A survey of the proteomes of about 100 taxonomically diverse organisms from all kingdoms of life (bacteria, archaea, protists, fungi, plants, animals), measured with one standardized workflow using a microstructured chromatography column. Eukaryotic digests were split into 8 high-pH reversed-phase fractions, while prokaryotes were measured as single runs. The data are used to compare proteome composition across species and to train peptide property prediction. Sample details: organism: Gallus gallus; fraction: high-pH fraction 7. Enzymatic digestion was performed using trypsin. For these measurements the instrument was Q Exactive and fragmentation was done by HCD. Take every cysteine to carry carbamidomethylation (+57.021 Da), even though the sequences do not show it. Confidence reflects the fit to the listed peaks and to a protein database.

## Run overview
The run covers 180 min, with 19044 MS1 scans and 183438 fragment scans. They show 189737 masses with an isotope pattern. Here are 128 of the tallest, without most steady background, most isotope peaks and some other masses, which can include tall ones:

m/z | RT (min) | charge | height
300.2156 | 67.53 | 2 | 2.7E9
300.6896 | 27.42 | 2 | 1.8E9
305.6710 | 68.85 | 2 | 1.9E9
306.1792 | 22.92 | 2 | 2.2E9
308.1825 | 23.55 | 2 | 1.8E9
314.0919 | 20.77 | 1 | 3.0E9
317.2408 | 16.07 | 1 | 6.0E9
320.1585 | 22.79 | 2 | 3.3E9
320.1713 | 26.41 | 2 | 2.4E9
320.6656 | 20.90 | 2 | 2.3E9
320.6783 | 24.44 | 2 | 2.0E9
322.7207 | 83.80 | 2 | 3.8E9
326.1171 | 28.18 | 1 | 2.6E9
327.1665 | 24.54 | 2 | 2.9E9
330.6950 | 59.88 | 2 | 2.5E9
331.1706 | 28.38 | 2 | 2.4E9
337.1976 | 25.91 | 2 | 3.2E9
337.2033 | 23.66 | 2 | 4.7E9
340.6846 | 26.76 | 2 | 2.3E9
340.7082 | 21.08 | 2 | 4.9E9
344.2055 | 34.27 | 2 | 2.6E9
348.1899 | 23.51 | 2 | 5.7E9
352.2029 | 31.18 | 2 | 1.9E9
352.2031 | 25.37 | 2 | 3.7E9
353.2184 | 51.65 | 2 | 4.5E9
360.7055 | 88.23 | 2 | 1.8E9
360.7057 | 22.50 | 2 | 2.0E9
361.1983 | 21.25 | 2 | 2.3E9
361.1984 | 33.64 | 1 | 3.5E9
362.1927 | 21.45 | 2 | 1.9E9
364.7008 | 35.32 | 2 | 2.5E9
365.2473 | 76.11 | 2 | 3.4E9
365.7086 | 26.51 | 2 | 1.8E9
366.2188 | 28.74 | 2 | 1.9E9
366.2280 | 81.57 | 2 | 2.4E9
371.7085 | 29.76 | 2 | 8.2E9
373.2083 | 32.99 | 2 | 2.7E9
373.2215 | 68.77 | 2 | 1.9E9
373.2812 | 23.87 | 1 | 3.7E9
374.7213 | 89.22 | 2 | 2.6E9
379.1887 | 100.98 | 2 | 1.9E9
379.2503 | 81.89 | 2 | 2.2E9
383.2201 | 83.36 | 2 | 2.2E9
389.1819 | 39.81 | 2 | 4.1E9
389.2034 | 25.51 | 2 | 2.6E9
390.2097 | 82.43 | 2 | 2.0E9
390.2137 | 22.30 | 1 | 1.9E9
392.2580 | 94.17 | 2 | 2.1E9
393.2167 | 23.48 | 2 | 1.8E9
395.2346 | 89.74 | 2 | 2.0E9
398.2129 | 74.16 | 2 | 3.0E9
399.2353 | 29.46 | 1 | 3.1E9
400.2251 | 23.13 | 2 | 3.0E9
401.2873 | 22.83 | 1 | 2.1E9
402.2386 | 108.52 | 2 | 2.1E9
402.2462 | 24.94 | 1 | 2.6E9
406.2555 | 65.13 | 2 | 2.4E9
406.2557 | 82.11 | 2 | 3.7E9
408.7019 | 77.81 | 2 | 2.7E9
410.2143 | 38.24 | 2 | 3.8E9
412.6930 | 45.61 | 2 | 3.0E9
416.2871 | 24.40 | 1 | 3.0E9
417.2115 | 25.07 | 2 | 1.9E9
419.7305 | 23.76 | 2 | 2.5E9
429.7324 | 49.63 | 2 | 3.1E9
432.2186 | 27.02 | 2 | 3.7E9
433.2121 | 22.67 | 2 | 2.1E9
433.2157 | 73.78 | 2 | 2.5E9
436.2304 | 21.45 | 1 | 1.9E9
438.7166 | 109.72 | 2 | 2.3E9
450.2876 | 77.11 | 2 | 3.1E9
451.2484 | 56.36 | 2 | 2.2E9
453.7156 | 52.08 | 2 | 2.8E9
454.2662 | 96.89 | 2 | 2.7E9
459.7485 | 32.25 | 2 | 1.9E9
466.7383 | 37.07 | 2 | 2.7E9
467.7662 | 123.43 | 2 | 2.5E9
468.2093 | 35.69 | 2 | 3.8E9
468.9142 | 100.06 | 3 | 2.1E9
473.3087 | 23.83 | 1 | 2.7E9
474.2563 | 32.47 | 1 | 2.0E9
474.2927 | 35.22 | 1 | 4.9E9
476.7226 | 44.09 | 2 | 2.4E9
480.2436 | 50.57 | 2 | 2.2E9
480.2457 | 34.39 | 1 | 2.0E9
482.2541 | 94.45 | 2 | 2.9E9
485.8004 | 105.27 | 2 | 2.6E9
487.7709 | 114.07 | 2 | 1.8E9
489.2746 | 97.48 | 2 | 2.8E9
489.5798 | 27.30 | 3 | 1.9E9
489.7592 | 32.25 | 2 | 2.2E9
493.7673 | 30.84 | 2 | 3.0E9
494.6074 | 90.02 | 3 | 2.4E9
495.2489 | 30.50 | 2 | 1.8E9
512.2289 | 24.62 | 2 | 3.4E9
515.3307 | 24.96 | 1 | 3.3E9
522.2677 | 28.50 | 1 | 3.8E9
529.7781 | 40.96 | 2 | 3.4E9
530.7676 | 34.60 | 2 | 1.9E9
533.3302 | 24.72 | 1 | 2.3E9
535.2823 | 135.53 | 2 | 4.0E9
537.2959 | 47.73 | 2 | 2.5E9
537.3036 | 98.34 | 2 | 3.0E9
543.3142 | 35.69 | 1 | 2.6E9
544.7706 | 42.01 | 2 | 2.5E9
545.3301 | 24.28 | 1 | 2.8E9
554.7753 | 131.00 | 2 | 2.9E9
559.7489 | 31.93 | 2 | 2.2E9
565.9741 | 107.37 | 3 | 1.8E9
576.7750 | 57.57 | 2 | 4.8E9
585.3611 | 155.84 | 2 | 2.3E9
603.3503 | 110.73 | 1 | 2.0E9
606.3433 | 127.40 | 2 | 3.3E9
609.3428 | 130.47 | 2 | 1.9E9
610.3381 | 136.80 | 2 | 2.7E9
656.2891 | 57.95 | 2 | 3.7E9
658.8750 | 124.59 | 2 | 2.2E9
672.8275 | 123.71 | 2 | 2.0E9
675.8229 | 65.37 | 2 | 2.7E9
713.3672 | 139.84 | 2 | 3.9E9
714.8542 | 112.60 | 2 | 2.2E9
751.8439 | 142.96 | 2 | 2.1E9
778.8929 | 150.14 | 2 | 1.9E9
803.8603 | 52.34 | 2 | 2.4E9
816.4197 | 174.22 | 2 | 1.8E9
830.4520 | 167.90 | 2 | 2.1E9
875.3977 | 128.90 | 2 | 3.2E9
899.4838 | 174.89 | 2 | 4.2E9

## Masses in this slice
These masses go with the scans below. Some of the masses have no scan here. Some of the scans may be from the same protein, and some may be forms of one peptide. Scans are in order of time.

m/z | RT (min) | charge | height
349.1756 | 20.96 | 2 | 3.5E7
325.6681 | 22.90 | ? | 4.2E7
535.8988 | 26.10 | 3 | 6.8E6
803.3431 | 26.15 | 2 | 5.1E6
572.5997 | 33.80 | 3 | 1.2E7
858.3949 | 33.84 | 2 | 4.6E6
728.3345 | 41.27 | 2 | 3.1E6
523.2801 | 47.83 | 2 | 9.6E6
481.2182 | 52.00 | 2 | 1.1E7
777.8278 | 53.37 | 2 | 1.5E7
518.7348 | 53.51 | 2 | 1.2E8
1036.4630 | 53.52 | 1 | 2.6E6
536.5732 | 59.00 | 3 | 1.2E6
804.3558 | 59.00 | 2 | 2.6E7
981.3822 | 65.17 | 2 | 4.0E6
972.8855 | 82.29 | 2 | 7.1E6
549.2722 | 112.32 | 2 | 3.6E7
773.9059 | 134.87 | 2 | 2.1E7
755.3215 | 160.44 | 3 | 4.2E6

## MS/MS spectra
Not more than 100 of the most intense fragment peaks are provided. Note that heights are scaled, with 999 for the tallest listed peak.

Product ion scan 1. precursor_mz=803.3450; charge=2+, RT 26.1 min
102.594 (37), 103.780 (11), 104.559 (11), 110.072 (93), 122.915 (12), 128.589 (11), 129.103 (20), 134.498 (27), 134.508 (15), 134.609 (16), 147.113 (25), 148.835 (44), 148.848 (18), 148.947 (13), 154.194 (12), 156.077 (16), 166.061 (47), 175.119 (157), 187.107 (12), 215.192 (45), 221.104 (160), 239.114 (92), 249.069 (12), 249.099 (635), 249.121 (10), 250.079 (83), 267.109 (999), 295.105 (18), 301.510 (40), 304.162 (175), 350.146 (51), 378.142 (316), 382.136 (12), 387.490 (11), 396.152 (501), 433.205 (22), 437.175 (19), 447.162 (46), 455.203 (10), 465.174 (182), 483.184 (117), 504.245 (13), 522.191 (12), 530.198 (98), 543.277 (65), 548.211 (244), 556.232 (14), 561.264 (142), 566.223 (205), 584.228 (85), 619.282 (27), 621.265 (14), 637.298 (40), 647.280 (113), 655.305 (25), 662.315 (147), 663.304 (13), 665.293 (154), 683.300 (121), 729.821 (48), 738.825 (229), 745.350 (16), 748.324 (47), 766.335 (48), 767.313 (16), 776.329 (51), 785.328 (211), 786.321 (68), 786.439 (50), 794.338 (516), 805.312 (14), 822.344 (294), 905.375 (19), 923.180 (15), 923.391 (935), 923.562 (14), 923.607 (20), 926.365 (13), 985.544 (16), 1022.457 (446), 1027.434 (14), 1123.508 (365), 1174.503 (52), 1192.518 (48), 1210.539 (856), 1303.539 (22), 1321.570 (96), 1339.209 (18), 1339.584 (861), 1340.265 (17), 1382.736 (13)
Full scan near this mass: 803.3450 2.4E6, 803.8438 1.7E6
Fragment annotation:
175.119	y1+
304.162	y2+
433.205	y3+
504.245	y4+
561.264	y5+
662.315	y6+
822.344	y7+
923.391	y8+
1022.457	y9+
1123.508	y10+
1210.539	y11+
1339.584	y12+
738.825	y13++
267.109	b2+
396.152	b3+
483.184	b4+
584.228	b5+
683.300	b6+
805.312	y7-NH3+
905.375	y8-H2O+
1192.518	y11-H2O+
1321.570	y12-H2O+
729.821	y13-H2O++
249.099	b2-H2O+
378.142	b3-H2O+
465.174	b4-H2O+
566.223	b5-H2O+
665.293	b6-H2O+
766.335	b7-H2O+
926.365	b8-H2O+
239.114	a2+
655.305	a6+
794.338	parent-H2O++
110.072	Imm-H
What it could be:
1. EHESTVTCTGAEER | near certain
Source protein: Biorientation of chromosomes in cell division 1 like 1 (BOD1L1, A0A8V0Y0I4)

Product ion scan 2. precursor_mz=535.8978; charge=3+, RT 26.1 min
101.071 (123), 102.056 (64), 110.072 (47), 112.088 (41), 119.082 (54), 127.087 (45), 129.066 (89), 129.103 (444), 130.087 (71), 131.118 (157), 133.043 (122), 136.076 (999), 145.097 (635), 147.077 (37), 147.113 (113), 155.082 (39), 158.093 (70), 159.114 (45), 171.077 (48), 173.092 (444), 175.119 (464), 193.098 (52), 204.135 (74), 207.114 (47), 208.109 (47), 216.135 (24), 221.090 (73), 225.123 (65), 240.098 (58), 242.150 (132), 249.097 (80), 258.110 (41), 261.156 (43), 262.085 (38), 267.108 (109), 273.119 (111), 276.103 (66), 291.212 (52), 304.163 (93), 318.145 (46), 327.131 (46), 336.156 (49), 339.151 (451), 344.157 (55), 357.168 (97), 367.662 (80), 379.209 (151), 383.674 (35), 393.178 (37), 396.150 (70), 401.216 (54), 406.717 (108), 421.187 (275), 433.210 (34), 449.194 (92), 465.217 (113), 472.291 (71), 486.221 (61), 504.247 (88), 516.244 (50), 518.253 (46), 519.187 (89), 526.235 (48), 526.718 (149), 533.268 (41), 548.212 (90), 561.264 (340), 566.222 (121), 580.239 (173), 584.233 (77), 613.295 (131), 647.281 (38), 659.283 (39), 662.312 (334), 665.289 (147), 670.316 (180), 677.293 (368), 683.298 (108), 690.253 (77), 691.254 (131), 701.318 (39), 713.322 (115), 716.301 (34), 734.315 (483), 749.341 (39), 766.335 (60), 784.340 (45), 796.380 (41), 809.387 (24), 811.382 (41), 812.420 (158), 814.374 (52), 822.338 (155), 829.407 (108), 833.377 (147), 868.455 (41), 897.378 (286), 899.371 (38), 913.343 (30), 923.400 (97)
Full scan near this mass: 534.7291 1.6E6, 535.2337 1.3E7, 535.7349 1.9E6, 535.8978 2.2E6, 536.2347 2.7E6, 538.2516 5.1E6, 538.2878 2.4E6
The same neutral mass as scan 1, at another charge and at about the same time. Recurring here: that scan's y1+, y2+, y3+, y4+, y5+, y6+, y7+ and y8+.
Fragment annotation:
175.119	y1+
304.163	y2+
433.210	y3+
504.247	y4+
561.264	y5+
662.312	y6+
822.338	y7+
923.400	y8+
267.108	b2+
396.150	b3+
584.233	b5+
683.298	b6+
784.340	b7+
716.301	b13++
158.093	y1-NH3+
486.221	y4-H2O+
249.097	b2-H2O+
566.222	b5-H2O+
665.289	b6-H2O+
766.335	b7-H2O+
383.674	b7-H2O++
102.056	a1+
240.098	int GAE-H2O
258.110	int GAE
110.072	Imm-H
112.088	Imm-R-NH3
133.043	Imm-C(cam)
What it could be:
1. EHESTVTCTGAEER | near certain
Source protein: Biorientation of chromosomes in cell division 1 like 1 (BOD1L1, A0A8V0Y0I4)

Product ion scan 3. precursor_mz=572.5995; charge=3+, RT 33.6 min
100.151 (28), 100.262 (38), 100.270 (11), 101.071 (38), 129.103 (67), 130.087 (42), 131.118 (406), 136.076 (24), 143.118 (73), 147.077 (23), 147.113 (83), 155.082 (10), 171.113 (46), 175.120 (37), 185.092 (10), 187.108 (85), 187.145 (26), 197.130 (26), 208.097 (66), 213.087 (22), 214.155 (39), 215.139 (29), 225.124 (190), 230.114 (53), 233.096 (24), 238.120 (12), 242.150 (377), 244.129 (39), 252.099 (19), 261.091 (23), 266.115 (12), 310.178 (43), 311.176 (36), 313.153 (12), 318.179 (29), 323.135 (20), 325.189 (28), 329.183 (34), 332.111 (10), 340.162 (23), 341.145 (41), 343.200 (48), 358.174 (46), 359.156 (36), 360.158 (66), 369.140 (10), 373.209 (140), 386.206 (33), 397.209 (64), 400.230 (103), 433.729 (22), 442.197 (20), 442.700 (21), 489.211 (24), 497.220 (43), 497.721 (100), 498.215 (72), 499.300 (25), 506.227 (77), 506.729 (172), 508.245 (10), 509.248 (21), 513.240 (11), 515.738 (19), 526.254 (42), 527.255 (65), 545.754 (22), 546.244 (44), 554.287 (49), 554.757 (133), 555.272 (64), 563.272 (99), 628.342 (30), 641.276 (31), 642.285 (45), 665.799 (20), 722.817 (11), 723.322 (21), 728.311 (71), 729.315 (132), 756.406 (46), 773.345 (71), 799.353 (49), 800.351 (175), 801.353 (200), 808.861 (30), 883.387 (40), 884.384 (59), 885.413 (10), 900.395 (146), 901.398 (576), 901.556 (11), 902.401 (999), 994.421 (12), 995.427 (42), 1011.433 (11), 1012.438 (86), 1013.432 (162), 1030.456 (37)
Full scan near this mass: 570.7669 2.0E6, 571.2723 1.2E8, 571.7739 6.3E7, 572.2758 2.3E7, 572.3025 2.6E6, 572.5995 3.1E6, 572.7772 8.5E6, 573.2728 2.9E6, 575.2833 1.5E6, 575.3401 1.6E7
Fragment annotation:
147.113	y1+
318.179	y3+
665.799	y13++
722.817	y14++
773.345	y15++
808.861	y16++
171.113	b2+
386.206	b4+
728.311	b15++
129.103	y1-H2O+
130.087	y1-NH3+
244.129	y2-NH3+
800.351	y16-NH3++
143.118	a2+
What it could be:
1. VATNSEDHDAASSIGNK | very likely
Source protein: Biorientation of chromosomes in cell division 1 like 1 (BOD1L1, A0A8V0Y0I4)
Probably co-isolated: LQTASDESYK (2+), giving b2+ 242.150, y2+ 310.178, b3+ 343.200, y3+ 397.209, y4+ 526.254, y5+ 641.276, y7+ 799.353, y8+ 900.395, b9+ 995.427

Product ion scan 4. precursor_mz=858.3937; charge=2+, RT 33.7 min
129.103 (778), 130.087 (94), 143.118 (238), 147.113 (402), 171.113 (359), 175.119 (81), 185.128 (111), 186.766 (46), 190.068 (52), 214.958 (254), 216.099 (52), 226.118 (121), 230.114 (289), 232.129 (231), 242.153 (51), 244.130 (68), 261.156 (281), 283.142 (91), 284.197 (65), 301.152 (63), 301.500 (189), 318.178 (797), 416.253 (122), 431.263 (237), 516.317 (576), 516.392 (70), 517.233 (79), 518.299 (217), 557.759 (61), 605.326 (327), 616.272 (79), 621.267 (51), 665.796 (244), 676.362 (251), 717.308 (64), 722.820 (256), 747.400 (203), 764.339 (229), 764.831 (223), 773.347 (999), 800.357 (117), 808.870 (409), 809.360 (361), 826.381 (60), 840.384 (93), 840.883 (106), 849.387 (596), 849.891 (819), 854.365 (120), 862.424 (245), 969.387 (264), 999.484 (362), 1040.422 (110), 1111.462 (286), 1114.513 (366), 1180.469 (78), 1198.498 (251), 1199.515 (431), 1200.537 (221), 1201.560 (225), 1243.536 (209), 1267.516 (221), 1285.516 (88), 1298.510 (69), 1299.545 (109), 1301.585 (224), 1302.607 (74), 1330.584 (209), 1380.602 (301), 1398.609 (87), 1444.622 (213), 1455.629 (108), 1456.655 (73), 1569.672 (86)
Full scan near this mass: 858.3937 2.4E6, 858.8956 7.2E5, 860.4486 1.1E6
Same neutral mass as scan 3, at another charge and at about the same time. The peaks in common include that scan's b2+, y1+, y3+, y13++, y14++, y15++ and y16++.
Fragment annotation:
147.113	y1+
261.156	y2+
318.178	y3+
431.263	y4+
518.299	y5+
605.326	y6+
676.362	y7+
747.400	y8+
862.424	y9+
999.484	y10+
1114.513	y11+
557.759	y11++
1243.536	y12+
1330.584	y13+
665.796	y13++
1444.622	y14+
722.820	y14++
773.347	y15++
808.870	y16++
171.113	b2+
717.308	b7+
854.365	b8+
969.387	b9+
1040.422	b10+
1111.462	b11+
1198.498	b12+
1285.516	b13+
1398.609	b14+
1455.629	b15+
1569.672	b16+
129.103	y1-H2O+
130.087	y1-NH3+
244.130	y2-NH3+
301.152	y3-NH3+
764.339	y15-H2O++
764.831	y15-NH3++
800.357	y16-NH3++
1180.469	b12-H2O+
1267.516	b13-H2O+
1380.602	b14-H2O+
143.118	a2+
849.387	parent-H2O++
849.891	parent-NH3++
216.099	int TN
230.114	int AAS
What it could be:
1. VATNSEDHDAASSIGNK | near certain
Source protein: Biorientation of chromosomes in cell division 1 like 1 (BOD1L1, A0A8V0Y0I4)

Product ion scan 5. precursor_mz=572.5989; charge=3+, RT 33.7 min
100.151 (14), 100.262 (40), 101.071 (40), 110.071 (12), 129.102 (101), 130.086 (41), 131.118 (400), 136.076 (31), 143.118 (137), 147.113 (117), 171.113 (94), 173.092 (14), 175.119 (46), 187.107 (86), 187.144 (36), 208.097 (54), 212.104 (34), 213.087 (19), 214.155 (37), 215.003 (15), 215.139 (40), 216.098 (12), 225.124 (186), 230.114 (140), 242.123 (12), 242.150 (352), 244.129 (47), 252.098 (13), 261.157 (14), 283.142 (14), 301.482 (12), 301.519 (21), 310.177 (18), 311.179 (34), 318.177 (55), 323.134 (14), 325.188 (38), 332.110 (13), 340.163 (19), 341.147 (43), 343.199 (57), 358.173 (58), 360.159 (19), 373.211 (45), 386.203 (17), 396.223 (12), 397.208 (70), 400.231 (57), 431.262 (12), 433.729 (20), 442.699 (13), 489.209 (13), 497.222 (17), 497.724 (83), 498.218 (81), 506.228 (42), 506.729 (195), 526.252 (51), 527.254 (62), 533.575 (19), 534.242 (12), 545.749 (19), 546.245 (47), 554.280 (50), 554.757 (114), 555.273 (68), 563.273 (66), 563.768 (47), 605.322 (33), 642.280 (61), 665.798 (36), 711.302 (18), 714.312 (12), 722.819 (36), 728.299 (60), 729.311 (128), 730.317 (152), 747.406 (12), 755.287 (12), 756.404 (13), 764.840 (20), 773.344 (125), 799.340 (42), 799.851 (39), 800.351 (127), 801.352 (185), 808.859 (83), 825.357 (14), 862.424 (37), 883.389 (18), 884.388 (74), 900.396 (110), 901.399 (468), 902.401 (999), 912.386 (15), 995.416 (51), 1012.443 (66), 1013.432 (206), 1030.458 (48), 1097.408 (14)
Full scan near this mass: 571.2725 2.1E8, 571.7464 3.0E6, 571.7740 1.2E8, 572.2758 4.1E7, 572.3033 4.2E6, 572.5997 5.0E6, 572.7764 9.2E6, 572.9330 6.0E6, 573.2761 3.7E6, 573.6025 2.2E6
Same precursor as scan 3 and at about the same time. Shared peaks include that scan's b2+, b4+, y1+, y3+, y13++, y14++, y15++ and y16++.
Fragment annotation:
147.113	y1+
261.157	y2+
318.177	y3+
431.262	y4+
605.322	y6+
747.406	y8+
862.424	y9+
665.798	y13++
722.819	y14++
773.344	y15++
808.859	y16++
171.113	b2+
386.203	b4+
129.102	y1-H2O+
130.086	y1-NH3+
244.129	y2-NH3+
714.312	y14-NH3++
799.851	y16-H2O++
800.351	y16-NH3++
143.118	a2+
110.071	Imm-H
What it could be:
1. VATNSEDHDAASSIGNK | near certain
Source protein: Biorientation of chromosomes in cell division 1 like 1 (BOD1L1, A0A8V0Y0I4)
Probably co-isolated: LQTASDESYK (2+), giving b2+ 242.150, y2+ 310.177, b3+ 343.199, y3+ 397.208, y4+ 526.252, y8+ 900.396

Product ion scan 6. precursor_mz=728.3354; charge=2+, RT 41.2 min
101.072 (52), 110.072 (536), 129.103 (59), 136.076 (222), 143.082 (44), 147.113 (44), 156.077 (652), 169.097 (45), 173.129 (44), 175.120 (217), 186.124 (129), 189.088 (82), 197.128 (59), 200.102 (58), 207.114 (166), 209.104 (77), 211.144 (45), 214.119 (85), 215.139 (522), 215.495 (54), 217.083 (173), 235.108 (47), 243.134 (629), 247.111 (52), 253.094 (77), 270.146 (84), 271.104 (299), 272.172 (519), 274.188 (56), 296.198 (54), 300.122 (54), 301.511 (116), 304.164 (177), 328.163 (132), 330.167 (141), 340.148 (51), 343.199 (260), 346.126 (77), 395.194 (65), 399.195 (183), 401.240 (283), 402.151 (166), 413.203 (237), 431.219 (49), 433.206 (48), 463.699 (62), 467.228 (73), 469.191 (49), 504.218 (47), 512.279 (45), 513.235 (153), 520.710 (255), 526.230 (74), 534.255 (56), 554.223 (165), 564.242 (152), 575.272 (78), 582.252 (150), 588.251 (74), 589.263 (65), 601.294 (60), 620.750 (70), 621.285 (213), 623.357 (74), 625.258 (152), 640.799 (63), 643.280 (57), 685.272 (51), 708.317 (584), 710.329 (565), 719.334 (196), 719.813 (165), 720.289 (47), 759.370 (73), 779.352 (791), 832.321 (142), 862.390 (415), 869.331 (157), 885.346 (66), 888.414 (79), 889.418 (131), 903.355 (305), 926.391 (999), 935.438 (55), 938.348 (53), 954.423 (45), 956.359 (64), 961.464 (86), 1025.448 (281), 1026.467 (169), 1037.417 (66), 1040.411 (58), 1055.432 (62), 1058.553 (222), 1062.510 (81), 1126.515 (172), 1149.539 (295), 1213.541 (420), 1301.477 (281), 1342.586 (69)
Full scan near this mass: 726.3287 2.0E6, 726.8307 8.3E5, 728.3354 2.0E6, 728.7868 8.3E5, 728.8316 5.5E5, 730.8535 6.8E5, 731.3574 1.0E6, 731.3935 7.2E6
Fragment annotation:
175.120	y1+
304.164	y2+
433.206	y3+
534.255	y4+
621.285	y5+
708.317	y6+
779.352	y7+
926.391	y8+
463.699	y8++
1025.448	y9+
513.235	y9++
1126.515	y10+
1213.541	y11+
1342.586	y12+
243.134	b2+
330.167	b3+
431.219	b4+
862.390	y8-CH4SO+
961.464	y9-CH4SO+
1062.510	y10-CH4SO+
1149.539	y11-CH4SO+
413.203	b4-H2O+
512.279	b5-H2O+
215.139	a2+
719.334	parent-H2O++
What it could be:
1. IESTVM(ox)ASSTEER | near certain
Source protein: Biorientation of chromosomes in cell division 1 like 1 (BOD1L1, A0A8V0Y0I4)

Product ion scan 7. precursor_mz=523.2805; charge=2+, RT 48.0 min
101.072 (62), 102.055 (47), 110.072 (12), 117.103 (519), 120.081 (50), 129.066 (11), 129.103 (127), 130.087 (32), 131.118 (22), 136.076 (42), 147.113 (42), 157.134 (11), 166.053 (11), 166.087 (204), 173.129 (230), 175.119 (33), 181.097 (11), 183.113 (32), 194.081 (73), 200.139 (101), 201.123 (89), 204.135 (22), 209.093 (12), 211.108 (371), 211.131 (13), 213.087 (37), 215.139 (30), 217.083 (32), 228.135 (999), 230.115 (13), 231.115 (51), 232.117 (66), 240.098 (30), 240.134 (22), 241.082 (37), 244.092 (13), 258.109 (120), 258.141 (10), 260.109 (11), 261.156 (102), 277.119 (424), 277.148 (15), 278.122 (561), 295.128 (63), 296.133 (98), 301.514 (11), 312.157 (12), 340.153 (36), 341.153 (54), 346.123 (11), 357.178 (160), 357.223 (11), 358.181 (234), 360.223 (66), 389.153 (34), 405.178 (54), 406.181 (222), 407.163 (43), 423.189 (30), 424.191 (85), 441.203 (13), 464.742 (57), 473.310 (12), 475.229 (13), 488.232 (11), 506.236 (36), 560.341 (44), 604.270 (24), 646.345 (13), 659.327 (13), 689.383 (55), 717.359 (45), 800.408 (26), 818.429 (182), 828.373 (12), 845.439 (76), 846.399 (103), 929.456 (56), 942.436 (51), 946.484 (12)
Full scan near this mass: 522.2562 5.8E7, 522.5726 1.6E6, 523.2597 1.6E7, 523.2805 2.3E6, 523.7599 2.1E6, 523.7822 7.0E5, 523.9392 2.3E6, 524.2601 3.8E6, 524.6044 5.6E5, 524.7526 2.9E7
Fragment annotation:
147.113	y1+
204.135	y2+
261.156	y3+
360.223	y4+
473.310	y5+
560.341	y6+
689.383	y7+
818.429	y8+
946.484	y9+
228.135	b2+
357.178	b3+
129.103	y1-H2O+
130.087	y1-NH3+
800.408	y8-H2O+
929.456	y9-NH3+
464.742	y9-H2O++
211.108	b2-NH3+
340.153	b3-NH3+
200.139	a2+
346.123	int EES
101.072	Imm-Q
102.055	Imm-E
What it could be:
1. VQEESIVGGK | near certain
Source protein: Biorientation of chromosomes in cell division 1 like 1 (BOD1L1, A0A8V0Y0I4)

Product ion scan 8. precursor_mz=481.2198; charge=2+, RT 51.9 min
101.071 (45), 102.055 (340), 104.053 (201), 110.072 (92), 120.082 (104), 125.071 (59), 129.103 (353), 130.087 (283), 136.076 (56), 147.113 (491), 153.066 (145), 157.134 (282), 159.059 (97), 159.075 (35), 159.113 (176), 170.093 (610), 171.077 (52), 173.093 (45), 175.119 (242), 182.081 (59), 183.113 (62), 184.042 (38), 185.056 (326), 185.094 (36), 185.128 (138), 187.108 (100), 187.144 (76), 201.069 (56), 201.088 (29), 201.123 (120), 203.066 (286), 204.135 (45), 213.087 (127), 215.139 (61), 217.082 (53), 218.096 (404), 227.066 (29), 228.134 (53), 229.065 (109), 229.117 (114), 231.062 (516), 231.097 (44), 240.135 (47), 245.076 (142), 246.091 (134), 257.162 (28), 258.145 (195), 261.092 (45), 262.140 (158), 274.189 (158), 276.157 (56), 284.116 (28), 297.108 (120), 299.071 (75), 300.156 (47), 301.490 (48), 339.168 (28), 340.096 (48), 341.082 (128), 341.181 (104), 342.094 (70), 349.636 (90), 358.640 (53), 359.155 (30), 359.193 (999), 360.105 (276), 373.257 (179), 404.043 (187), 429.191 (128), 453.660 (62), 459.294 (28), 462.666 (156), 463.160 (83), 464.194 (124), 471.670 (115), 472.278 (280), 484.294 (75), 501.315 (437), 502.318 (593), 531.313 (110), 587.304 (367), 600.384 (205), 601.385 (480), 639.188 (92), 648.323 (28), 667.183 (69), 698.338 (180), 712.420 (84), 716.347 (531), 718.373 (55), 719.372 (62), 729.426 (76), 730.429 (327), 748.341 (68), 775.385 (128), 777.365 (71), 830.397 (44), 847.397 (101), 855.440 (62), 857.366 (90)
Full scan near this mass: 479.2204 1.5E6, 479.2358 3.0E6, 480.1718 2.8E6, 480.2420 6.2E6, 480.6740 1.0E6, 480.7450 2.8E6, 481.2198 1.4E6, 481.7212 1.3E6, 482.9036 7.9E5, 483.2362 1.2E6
Fragment annotation:
147.113	y1+
262.140	y2+
359.193	y3+
472.278	y4+
587.304	y5+
716.347	y6+
246.091	b2+
129.103	y1-H2O+
130.087	y1-NH3+
341.181	y3-H2O+
698.338	y6-H2O+
229.065	b2-NH3+
218.096	a2+
102.055	Imm-E
104.053	Imm-M
What it could be:
1. NMEDLPDK | near certain
Source protein: Biorientation of chromosomes in cell division 1 like 1 (BOD1L1, A0A8V0Y0I4)

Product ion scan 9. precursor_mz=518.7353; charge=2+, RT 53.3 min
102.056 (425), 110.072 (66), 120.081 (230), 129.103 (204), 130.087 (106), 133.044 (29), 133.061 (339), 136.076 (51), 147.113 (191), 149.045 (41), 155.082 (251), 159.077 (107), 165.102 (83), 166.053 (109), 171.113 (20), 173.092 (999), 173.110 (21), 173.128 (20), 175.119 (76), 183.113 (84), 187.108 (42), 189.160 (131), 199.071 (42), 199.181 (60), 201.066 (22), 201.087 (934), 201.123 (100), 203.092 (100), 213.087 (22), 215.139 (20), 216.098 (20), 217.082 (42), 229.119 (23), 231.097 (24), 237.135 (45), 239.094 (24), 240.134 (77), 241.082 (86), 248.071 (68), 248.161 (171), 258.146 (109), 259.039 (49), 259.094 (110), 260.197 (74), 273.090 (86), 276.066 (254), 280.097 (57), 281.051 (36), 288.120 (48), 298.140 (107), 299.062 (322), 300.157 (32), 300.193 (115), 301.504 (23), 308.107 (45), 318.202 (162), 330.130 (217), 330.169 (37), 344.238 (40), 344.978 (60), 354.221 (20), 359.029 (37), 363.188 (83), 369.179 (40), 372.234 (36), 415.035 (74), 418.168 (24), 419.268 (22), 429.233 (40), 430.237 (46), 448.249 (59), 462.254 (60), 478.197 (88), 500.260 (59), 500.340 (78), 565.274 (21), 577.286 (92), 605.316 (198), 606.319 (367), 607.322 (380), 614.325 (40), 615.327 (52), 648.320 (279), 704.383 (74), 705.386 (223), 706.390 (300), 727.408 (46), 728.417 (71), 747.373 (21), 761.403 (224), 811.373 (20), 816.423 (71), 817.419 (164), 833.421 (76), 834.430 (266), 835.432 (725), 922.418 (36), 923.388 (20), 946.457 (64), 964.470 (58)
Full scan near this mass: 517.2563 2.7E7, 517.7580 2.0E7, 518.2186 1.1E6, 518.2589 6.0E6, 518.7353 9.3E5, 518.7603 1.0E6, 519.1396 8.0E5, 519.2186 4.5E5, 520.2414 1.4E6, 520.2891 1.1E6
Fragment annotation:
147.113	y1+
248.161	y2+
363.188	y3+
462.254	y4+
577.286	y5+
648.320	y6+
761.403	y7+
276.066	b2+
129.103	y1-H2O+
130.087	y1-NH3+
248.071	a2+
133.044	Imm-C(cam)
What it could be:
1. DCLADVDTK | very likely
Source protein: Biorientation of chromosomes in cell division 1 like 1 (BOD1L1, A0A8V0Y0I4) (or a close relative)

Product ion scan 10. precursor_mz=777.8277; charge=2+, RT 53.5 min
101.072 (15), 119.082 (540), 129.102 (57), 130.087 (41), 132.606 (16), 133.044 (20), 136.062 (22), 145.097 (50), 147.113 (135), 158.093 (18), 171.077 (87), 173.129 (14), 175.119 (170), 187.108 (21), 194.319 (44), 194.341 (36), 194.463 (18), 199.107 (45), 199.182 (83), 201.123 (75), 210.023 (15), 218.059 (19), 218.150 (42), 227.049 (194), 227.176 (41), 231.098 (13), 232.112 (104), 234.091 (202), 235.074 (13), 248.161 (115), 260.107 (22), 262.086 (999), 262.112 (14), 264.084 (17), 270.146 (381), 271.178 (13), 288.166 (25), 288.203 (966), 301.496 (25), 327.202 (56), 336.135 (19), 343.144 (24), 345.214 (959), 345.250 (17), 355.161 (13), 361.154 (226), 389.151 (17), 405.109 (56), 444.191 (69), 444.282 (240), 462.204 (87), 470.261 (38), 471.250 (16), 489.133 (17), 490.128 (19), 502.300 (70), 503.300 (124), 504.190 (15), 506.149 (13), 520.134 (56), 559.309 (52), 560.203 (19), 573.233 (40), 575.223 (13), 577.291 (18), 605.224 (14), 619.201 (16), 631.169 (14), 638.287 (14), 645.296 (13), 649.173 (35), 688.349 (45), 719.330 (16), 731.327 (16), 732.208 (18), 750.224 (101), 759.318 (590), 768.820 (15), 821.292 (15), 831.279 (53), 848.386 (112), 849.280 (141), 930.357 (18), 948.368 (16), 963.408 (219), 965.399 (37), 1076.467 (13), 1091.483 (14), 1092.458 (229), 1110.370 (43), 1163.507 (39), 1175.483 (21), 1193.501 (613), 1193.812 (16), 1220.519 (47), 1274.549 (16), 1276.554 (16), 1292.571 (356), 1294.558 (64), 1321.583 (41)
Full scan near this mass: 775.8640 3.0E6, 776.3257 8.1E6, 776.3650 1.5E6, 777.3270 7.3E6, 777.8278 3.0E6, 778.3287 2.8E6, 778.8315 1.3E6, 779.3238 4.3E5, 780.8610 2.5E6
Fragment annotation:
147.113	y1+
248.161	y2+
345.214	y3+
444.282	y4+
559.309	y5+
688.349	y6+
848.386	y7+
963.408	y8+
1092.458	y9+
1193.501	y10+
1292.571	y11+
262.086	b2+
361.154	b3+
462.204	b4+
1110.370	b9+
129.102	y1-H2O+
130.087	y1-NH3+
327.202	y3-H2O+
1175.483	y10-H2O+
1274.549	y11-H2O+
343.144	b3-H2O+
444.191	b4-H2O+
573.233	b5-H2O+
234.091	a2+
768.820	parent-NH3++
173.129	int VT-CO
199.107	int PT
201.123	int VT
231.098	int TE
232.112	int CV-CO
260.107	int CV
405.109	int EDC
520.134	int DCED
133.044	Imm-C(cam)
What it could be:
1. TCVTEDCEDVPTK isolated at M+1 | near certain
Source protein: Biorientation of chromosomes in cell division 1 like 1 (BOD1L1, A0A8V0Y0I4)

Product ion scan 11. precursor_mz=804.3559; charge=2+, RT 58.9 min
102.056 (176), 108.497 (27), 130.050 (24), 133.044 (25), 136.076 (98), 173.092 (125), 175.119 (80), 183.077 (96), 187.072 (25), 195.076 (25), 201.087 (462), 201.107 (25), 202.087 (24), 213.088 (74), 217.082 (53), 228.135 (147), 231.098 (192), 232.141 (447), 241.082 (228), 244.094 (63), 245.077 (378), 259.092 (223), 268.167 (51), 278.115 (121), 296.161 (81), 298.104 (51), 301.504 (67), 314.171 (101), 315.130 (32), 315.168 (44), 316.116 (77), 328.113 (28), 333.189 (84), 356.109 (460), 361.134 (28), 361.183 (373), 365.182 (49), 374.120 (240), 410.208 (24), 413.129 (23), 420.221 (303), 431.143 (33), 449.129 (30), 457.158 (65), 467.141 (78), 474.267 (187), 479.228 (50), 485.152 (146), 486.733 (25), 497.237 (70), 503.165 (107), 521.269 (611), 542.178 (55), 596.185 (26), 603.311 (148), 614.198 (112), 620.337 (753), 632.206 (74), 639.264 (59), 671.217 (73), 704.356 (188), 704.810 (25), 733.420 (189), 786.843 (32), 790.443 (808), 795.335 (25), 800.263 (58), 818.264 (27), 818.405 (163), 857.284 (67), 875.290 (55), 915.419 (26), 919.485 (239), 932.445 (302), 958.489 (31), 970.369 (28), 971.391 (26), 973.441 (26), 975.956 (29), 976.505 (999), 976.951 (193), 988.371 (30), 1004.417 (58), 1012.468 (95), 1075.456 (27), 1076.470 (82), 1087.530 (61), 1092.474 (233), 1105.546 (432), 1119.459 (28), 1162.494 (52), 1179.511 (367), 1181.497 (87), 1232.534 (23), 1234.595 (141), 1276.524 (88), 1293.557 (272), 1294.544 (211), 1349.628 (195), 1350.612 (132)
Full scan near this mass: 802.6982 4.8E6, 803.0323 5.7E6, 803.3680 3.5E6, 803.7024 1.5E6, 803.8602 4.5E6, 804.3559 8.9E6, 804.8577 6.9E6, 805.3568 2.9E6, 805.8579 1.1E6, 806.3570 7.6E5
Fragment annotation:
175.119	y1+
232.141	y2+
333.189	y3+
420.221	y4+
521.269	y5+
620.337	y6+
733.420	y7+
790.443	y8+
919.485	y9+
976.505	y10+
1105.546	y11+
1234.595	y12+
1349.628	y13+
259.092	b2+
374.120	b3+
503.165	b4+
632.206	b5+
818.264	b7+
875.290	b8+
988.371	b9+
603.311	y6-NH3+
958.489	y10-H2O+
1087.530	y11-H2O+
241.082	b2-H2O+
356.109	b3-H2O+
485.152	b4-H2O+
614.198	b5-H2O+
671.217	b6-H2O+
800.263	b7-H2O+
857.284	b8-H2O+
970.369	b9-H2O+
102.056	a1+
231.098	a2+
187.072	int EG
217.082	int ED-CO
244.094	int GEG
245.077	int ED
298.104	int EEG-H2O
316.116	int EEG
431.143	int DEEG
What it could be:
1. EEDEEGEGIVTSTGR | near certain
Source protein: Biorientation of chromosomes in cell division 1 like 1 (BOD1L1, A0A8V0Y0I4)
Probably co-isolated: EALNSCNNTEIEGR (2+), giving b2+ 201.087, b3+ 314.171, y3+ 361.183, y4+ 474.267, y6+ 704.356, y7+ 818.405, y8+ 932.445, b9+ 1004.417, y9+ 1092.474, y10+ 1179.511, y11+ 1293.557

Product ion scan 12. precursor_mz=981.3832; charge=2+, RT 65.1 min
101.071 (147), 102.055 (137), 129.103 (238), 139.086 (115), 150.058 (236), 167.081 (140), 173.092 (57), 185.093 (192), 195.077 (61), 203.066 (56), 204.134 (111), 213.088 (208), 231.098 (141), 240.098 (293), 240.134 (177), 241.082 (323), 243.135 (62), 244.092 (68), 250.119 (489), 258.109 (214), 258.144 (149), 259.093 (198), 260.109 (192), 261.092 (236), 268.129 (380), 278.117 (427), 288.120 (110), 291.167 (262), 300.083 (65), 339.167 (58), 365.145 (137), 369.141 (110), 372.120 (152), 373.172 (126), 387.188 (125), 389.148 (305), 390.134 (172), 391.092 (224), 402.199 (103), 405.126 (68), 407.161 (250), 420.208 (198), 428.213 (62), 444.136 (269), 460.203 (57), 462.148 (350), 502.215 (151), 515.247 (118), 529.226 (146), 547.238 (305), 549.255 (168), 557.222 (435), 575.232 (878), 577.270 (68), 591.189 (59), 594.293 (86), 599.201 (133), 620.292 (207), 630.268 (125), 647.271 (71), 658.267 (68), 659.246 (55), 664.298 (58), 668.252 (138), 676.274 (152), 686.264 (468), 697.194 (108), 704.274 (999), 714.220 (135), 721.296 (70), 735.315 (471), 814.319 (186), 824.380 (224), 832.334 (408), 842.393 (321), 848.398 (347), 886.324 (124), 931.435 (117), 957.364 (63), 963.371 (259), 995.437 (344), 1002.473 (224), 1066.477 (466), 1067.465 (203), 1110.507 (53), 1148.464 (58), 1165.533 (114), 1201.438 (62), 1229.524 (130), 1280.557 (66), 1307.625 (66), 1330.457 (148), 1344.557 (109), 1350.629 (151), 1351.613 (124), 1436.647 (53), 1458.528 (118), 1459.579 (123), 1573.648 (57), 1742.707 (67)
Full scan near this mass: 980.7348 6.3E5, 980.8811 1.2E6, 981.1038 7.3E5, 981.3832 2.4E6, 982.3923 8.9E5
Fragment annotation:
204.134	y2+
291.167	y3+
420.208	y4+
549.255	y5+
620.292	y6+
735.315	y7+
848.398	y8+
995.437	y9+
1066.477	y10+
1229.524	y11+
1344.557	y12+
1459.579	y13+
1573.648	y14+
259.093	b2+
129.103	y1-H2O+
402.199	y4-H2O+
931.435	y9-CH4SO+
1002.473	y10-CH4SO+
1165.533	y11-CH4SO+
1280.557	y12-CH4SO+
721.296	y13-H2O++
241.082	b2-H2O+
599.201	b5-H2O+
714.220	b6-H2O+
102.055	a1+
231.098	a2+
What it could be:
1. EEENDDYAM(ox)IDAEESGK isolated at M+1 | near certain
Source protein: Biorientation of chromosomes in cell division 1 like 1 (BOD1L1, A0A8V0Y0I4)

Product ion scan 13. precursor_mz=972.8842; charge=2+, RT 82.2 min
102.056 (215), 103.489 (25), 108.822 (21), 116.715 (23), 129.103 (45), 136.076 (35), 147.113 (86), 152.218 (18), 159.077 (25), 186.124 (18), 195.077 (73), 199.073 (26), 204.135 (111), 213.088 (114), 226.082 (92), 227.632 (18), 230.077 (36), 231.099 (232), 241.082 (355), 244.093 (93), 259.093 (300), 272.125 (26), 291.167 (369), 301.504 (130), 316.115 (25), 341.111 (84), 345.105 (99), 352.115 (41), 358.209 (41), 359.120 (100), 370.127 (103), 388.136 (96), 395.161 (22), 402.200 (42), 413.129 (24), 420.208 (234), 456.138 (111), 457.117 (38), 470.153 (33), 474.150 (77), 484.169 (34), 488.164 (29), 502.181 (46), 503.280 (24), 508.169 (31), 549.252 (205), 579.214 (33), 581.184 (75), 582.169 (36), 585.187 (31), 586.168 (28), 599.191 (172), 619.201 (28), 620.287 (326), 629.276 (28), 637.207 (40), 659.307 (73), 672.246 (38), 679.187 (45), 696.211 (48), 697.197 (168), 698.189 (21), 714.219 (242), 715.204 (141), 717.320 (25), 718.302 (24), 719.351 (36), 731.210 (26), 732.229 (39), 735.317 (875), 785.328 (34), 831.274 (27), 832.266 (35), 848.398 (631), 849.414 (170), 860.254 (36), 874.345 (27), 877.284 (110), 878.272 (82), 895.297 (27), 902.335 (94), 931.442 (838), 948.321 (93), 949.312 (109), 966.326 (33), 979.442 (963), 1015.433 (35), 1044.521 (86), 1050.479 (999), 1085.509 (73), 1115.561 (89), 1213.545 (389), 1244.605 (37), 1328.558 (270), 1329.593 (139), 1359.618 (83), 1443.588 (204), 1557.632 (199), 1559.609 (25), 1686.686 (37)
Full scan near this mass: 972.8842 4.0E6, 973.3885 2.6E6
Fragment annotation:
147.113	y1+
204.135	y2+
291.167	y3+
420.208	y4+
549.252	y5+
620.287	y6+
735.317	y7+
848.398	y8+
979.442	y9+
1050.479	y10+
1213.545	y11+
1328.558	y12+
1443.588	y13+
1557.632	y14+
1686.686	y15+
259.093	b2+
388.136	b3+
502.181	b4+
732.229	b6+
895.297	b7+
966.326	b8+
129.103	y1-H2O+
186.124	y2-H2O+
402.200	y4-H2O+
718.302	y7-NH3+
241.082	b2-H2O+
370.127	b3-H2O+
484.169	b4-H2O+
599.191	b5-H2O+
714.219	b6-H2O+
715.204	b6-NH3+
877.284	b7-H2O+
878.272	b7-NH3+
948.321	b8-H2O+
949.312	b8-NH3+
102.056	a1+
231.099	a2+
226.082	int EN-H2O
230.077	int ND
244.093	int EN
316.115	int DAE
341.111	int END-H2O
345.105	int NDD
359.120	int END
474.150	int ENDD
488.164	int EEND
508.169	int NDDY
136.076	Imm-Y
What it could be:
1. EEENDDYAMIDAEESGK | near certain
Source protein: Biorientation of chromosomes in cell division 1 like 1 (BOD1L1, A0A8V0Y0I4)

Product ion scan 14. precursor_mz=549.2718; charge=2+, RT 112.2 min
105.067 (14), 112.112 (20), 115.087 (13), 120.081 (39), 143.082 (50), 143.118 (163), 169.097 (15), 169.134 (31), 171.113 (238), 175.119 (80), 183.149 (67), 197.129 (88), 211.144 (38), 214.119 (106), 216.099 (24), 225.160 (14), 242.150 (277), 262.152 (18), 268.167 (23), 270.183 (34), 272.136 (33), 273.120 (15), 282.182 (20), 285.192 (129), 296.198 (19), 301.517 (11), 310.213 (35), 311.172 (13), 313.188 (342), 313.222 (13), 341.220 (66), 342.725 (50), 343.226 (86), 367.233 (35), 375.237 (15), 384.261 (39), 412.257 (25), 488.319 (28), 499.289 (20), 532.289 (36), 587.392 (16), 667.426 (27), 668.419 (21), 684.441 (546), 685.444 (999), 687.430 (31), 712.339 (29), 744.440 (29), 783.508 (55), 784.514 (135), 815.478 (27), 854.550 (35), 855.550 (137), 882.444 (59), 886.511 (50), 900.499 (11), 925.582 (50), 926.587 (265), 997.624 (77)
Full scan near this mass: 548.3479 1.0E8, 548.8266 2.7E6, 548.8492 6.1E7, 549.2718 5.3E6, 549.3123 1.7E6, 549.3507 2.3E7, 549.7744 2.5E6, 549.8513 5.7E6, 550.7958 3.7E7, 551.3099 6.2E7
Fragment annotation: no assignments
What it could be: unknown

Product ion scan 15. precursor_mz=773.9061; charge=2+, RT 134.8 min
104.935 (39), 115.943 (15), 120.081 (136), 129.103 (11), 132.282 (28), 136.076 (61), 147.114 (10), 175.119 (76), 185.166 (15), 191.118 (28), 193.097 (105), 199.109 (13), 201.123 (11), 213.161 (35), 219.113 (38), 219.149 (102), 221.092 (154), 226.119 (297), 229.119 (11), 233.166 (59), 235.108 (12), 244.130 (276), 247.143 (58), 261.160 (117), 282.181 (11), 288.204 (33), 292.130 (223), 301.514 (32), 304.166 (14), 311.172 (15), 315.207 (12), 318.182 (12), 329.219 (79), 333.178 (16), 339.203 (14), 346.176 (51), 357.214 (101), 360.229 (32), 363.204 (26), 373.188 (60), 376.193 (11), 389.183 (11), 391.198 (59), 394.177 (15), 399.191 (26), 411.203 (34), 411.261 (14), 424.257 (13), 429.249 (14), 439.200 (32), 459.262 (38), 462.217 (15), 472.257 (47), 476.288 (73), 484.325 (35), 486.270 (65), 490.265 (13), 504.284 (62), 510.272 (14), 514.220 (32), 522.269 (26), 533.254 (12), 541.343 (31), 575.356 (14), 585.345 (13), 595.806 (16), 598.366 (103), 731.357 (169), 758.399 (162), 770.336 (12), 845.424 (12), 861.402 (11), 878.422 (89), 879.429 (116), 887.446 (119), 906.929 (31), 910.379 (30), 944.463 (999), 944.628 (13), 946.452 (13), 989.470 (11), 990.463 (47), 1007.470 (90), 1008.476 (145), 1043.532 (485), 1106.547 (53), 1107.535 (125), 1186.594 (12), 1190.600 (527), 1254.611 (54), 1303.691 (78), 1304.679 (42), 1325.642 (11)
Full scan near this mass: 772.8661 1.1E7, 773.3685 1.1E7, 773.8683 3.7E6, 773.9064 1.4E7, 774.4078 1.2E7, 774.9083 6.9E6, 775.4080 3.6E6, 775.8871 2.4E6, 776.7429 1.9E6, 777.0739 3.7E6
Fragment annotation:
175.119	y1+
288.204	y2+
484.325	y4+
541.343	y5+
598.366	y6+
758.399	y7+
887.446	y8+
944.463	y9+
1043.532	y10+
522.269	y10++
1190.600	y11+
595.806	y11++
1303.691	y12+
244.130	b3+
357.214	b4+
504.284	b5+
226.119	b3-H2O+
339.203	b4-H2O+
486.270	b5-H2O+
585.345	b6-H2O+
329.219	a4+
476.288	a5+
185.166	int VI-CO
213.161	int VI
219.149	int FV-CO
233.166	int IF-CO
247.143	int FV
261.160	int IF
304.166	int FVG
311.172	int GGPV
360.229	int VIF
120.081	Imm-F
What it could be:
1. GSVIFVGECGGPVLR | near certain
Source protein: Biorientation of chromosomes in cell division 1 like 1 (BOD1L1, A0A8V0Y0I4)
Probably co-isolated: GYAFVEFPTAEDAK (2+), giving y1+ 147.114, b2+ 221.092, b3+ 292.130, y3+ 333.178, b4+ 439.200, y4+ 462.217, y5+ 533.254, y7+ 731.357, y8+ 878.422, y9+ 1007.470

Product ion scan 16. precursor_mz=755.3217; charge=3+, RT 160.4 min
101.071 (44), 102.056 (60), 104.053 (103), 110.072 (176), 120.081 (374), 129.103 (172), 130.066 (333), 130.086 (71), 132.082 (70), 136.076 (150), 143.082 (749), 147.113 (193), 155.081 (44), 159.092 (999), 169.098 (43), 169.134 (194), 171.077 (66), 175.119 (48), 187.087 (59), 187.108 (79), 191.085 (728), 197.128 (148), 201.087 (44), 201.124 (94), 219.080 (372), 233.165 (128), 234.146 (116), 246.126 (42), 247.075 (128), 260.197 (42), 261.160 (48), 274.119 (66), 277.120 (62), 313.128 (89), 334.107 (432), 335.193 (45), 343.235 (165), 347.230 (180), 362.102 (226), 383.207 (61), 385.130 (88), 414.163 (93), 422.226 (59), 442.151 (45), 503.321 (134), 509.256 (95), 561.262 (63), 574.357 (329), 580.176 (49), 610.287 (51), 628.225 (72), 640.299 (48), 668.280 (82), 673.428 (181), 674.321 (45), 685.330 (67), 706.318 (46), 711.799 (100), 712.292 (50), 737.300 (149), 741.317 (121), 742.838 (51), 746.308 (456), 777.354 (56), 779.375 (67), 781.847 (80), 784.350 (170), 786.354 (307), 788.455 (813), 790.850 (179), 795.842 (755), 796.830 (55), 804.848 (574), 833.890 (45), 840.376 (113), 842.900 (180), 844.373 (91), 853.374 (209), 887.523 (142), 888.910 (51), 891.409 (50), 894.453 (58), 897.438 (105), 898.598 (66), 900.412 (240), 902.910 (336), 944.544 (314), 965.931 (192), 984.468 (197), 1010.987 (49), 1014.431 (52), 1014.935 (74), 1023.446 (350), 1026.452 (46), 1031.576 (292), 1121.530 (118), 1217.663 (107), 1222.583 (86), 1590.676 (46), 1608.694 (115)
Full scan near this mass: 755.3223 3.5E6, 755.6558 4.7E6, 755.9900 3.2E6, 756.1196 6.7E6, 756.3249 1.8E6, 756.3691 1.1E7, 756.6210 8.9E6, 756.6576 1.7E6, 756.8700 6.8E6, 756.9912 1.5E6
Fragment annotation:
147.113	y1+
234.146	y2+
335.193	y3+
422.226	y4+
509.256	y5+
640.299	y6+
784.350	y8+
897.438	y9+
984.468	y10+
1121.530	y11+
1222.583	y12+
685.330	y13++
742.838	y14++
786.354	y15++
842.900	y16++
900.412	y17++
965.931	y18++
1023.446	y19++
219.080	b2+
334.107	b3+
580.176	b5+
129.103	y1-H2O+
130.086	y1-NH3+
246.126	y5-H2O++
777.354	y15-H2O++
833.890	y16-H2O++
891.409	y17-H2O++
1014.431	y19-H2O++
1014.935	y19-NH3++
191.085	a2+
362.102	int DMD
104.053	Imm-M
110.072	Imm-H
120.081	Imm-F
What it could be:
1. SMDMDISDFTHSLGSMSSTSK | near certain
Source protein: Biorientation of chromosomes in cell division 1 like 1 (BOD1L1, A0A8V0Y0I4)

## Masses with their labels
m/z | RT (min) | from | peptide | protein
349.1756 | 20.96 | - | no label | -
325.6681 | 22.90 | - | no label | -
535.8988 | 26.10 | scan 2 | EHESTVTCTGAEER | BOD1L1
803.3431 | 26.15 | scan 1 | EHESTVTCTGAEER | BOD1L1
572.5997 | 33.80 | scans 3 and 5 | VATNSEDHDAASSIGNK | BOD1L1
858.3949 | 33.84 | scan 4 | VATNSEDHDAASSIGNK | BOD1L1
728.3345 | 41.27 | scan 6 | IESTVM(ox)ASSTEER | BOD1L1
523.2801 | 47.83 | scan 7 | VQEESIVGGK | BOD1L1
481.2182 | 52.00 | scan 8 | NMEDLPDK | BOD1L1
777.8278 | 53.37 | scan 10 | TCVTEDCEDVPTK isolated at M+1 | BOD1L1
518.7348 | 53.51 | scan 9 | DCLADVDTK | BOD1L1 (or a close relative)
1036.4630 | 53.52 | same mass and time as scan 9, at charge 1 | DCLADVDTK | BOD1L1 (or a close relative)
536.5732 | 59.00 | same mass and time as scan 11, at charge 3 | EEDEEGEGIVTSTGR | BOD1L1
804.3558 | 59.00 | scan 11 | EEDEEGEGIVTSTGR | BOD1L1
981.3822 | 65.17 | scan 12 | EEENDDYAM(ox)IDAEESGK isolated at M+1 | BOD1L1
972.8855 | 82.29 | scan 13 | EEENDDYAMIDAEESGK | BOD1L1
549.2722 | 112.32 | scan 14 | no label | -
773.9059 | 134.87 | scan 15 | GSVIFVGECGGPVLR | BOD1L1
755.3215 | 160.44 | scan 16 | SMDMDISDFTHSLGSMSSTSK | BOD1L1

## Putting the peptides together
- Scans 1, 2, 3, 4, 5, 6, 7, 8, 9, 10, 11, 12, 13, 15 and 16: 11 peptides of Biorientation of chromosomes in cell division 1 like 1 (BOD1L1, A0A8V0Y0I4). These scans cover residues 61-69, 238-245, 1124-1133, 1272-1292, 1393-1405, 1516-1528, 1617-1633, 1726-1739, 1863-1877 and 2341-2372 of its 3025 residues. 1 of the peptides could also come from a close relative.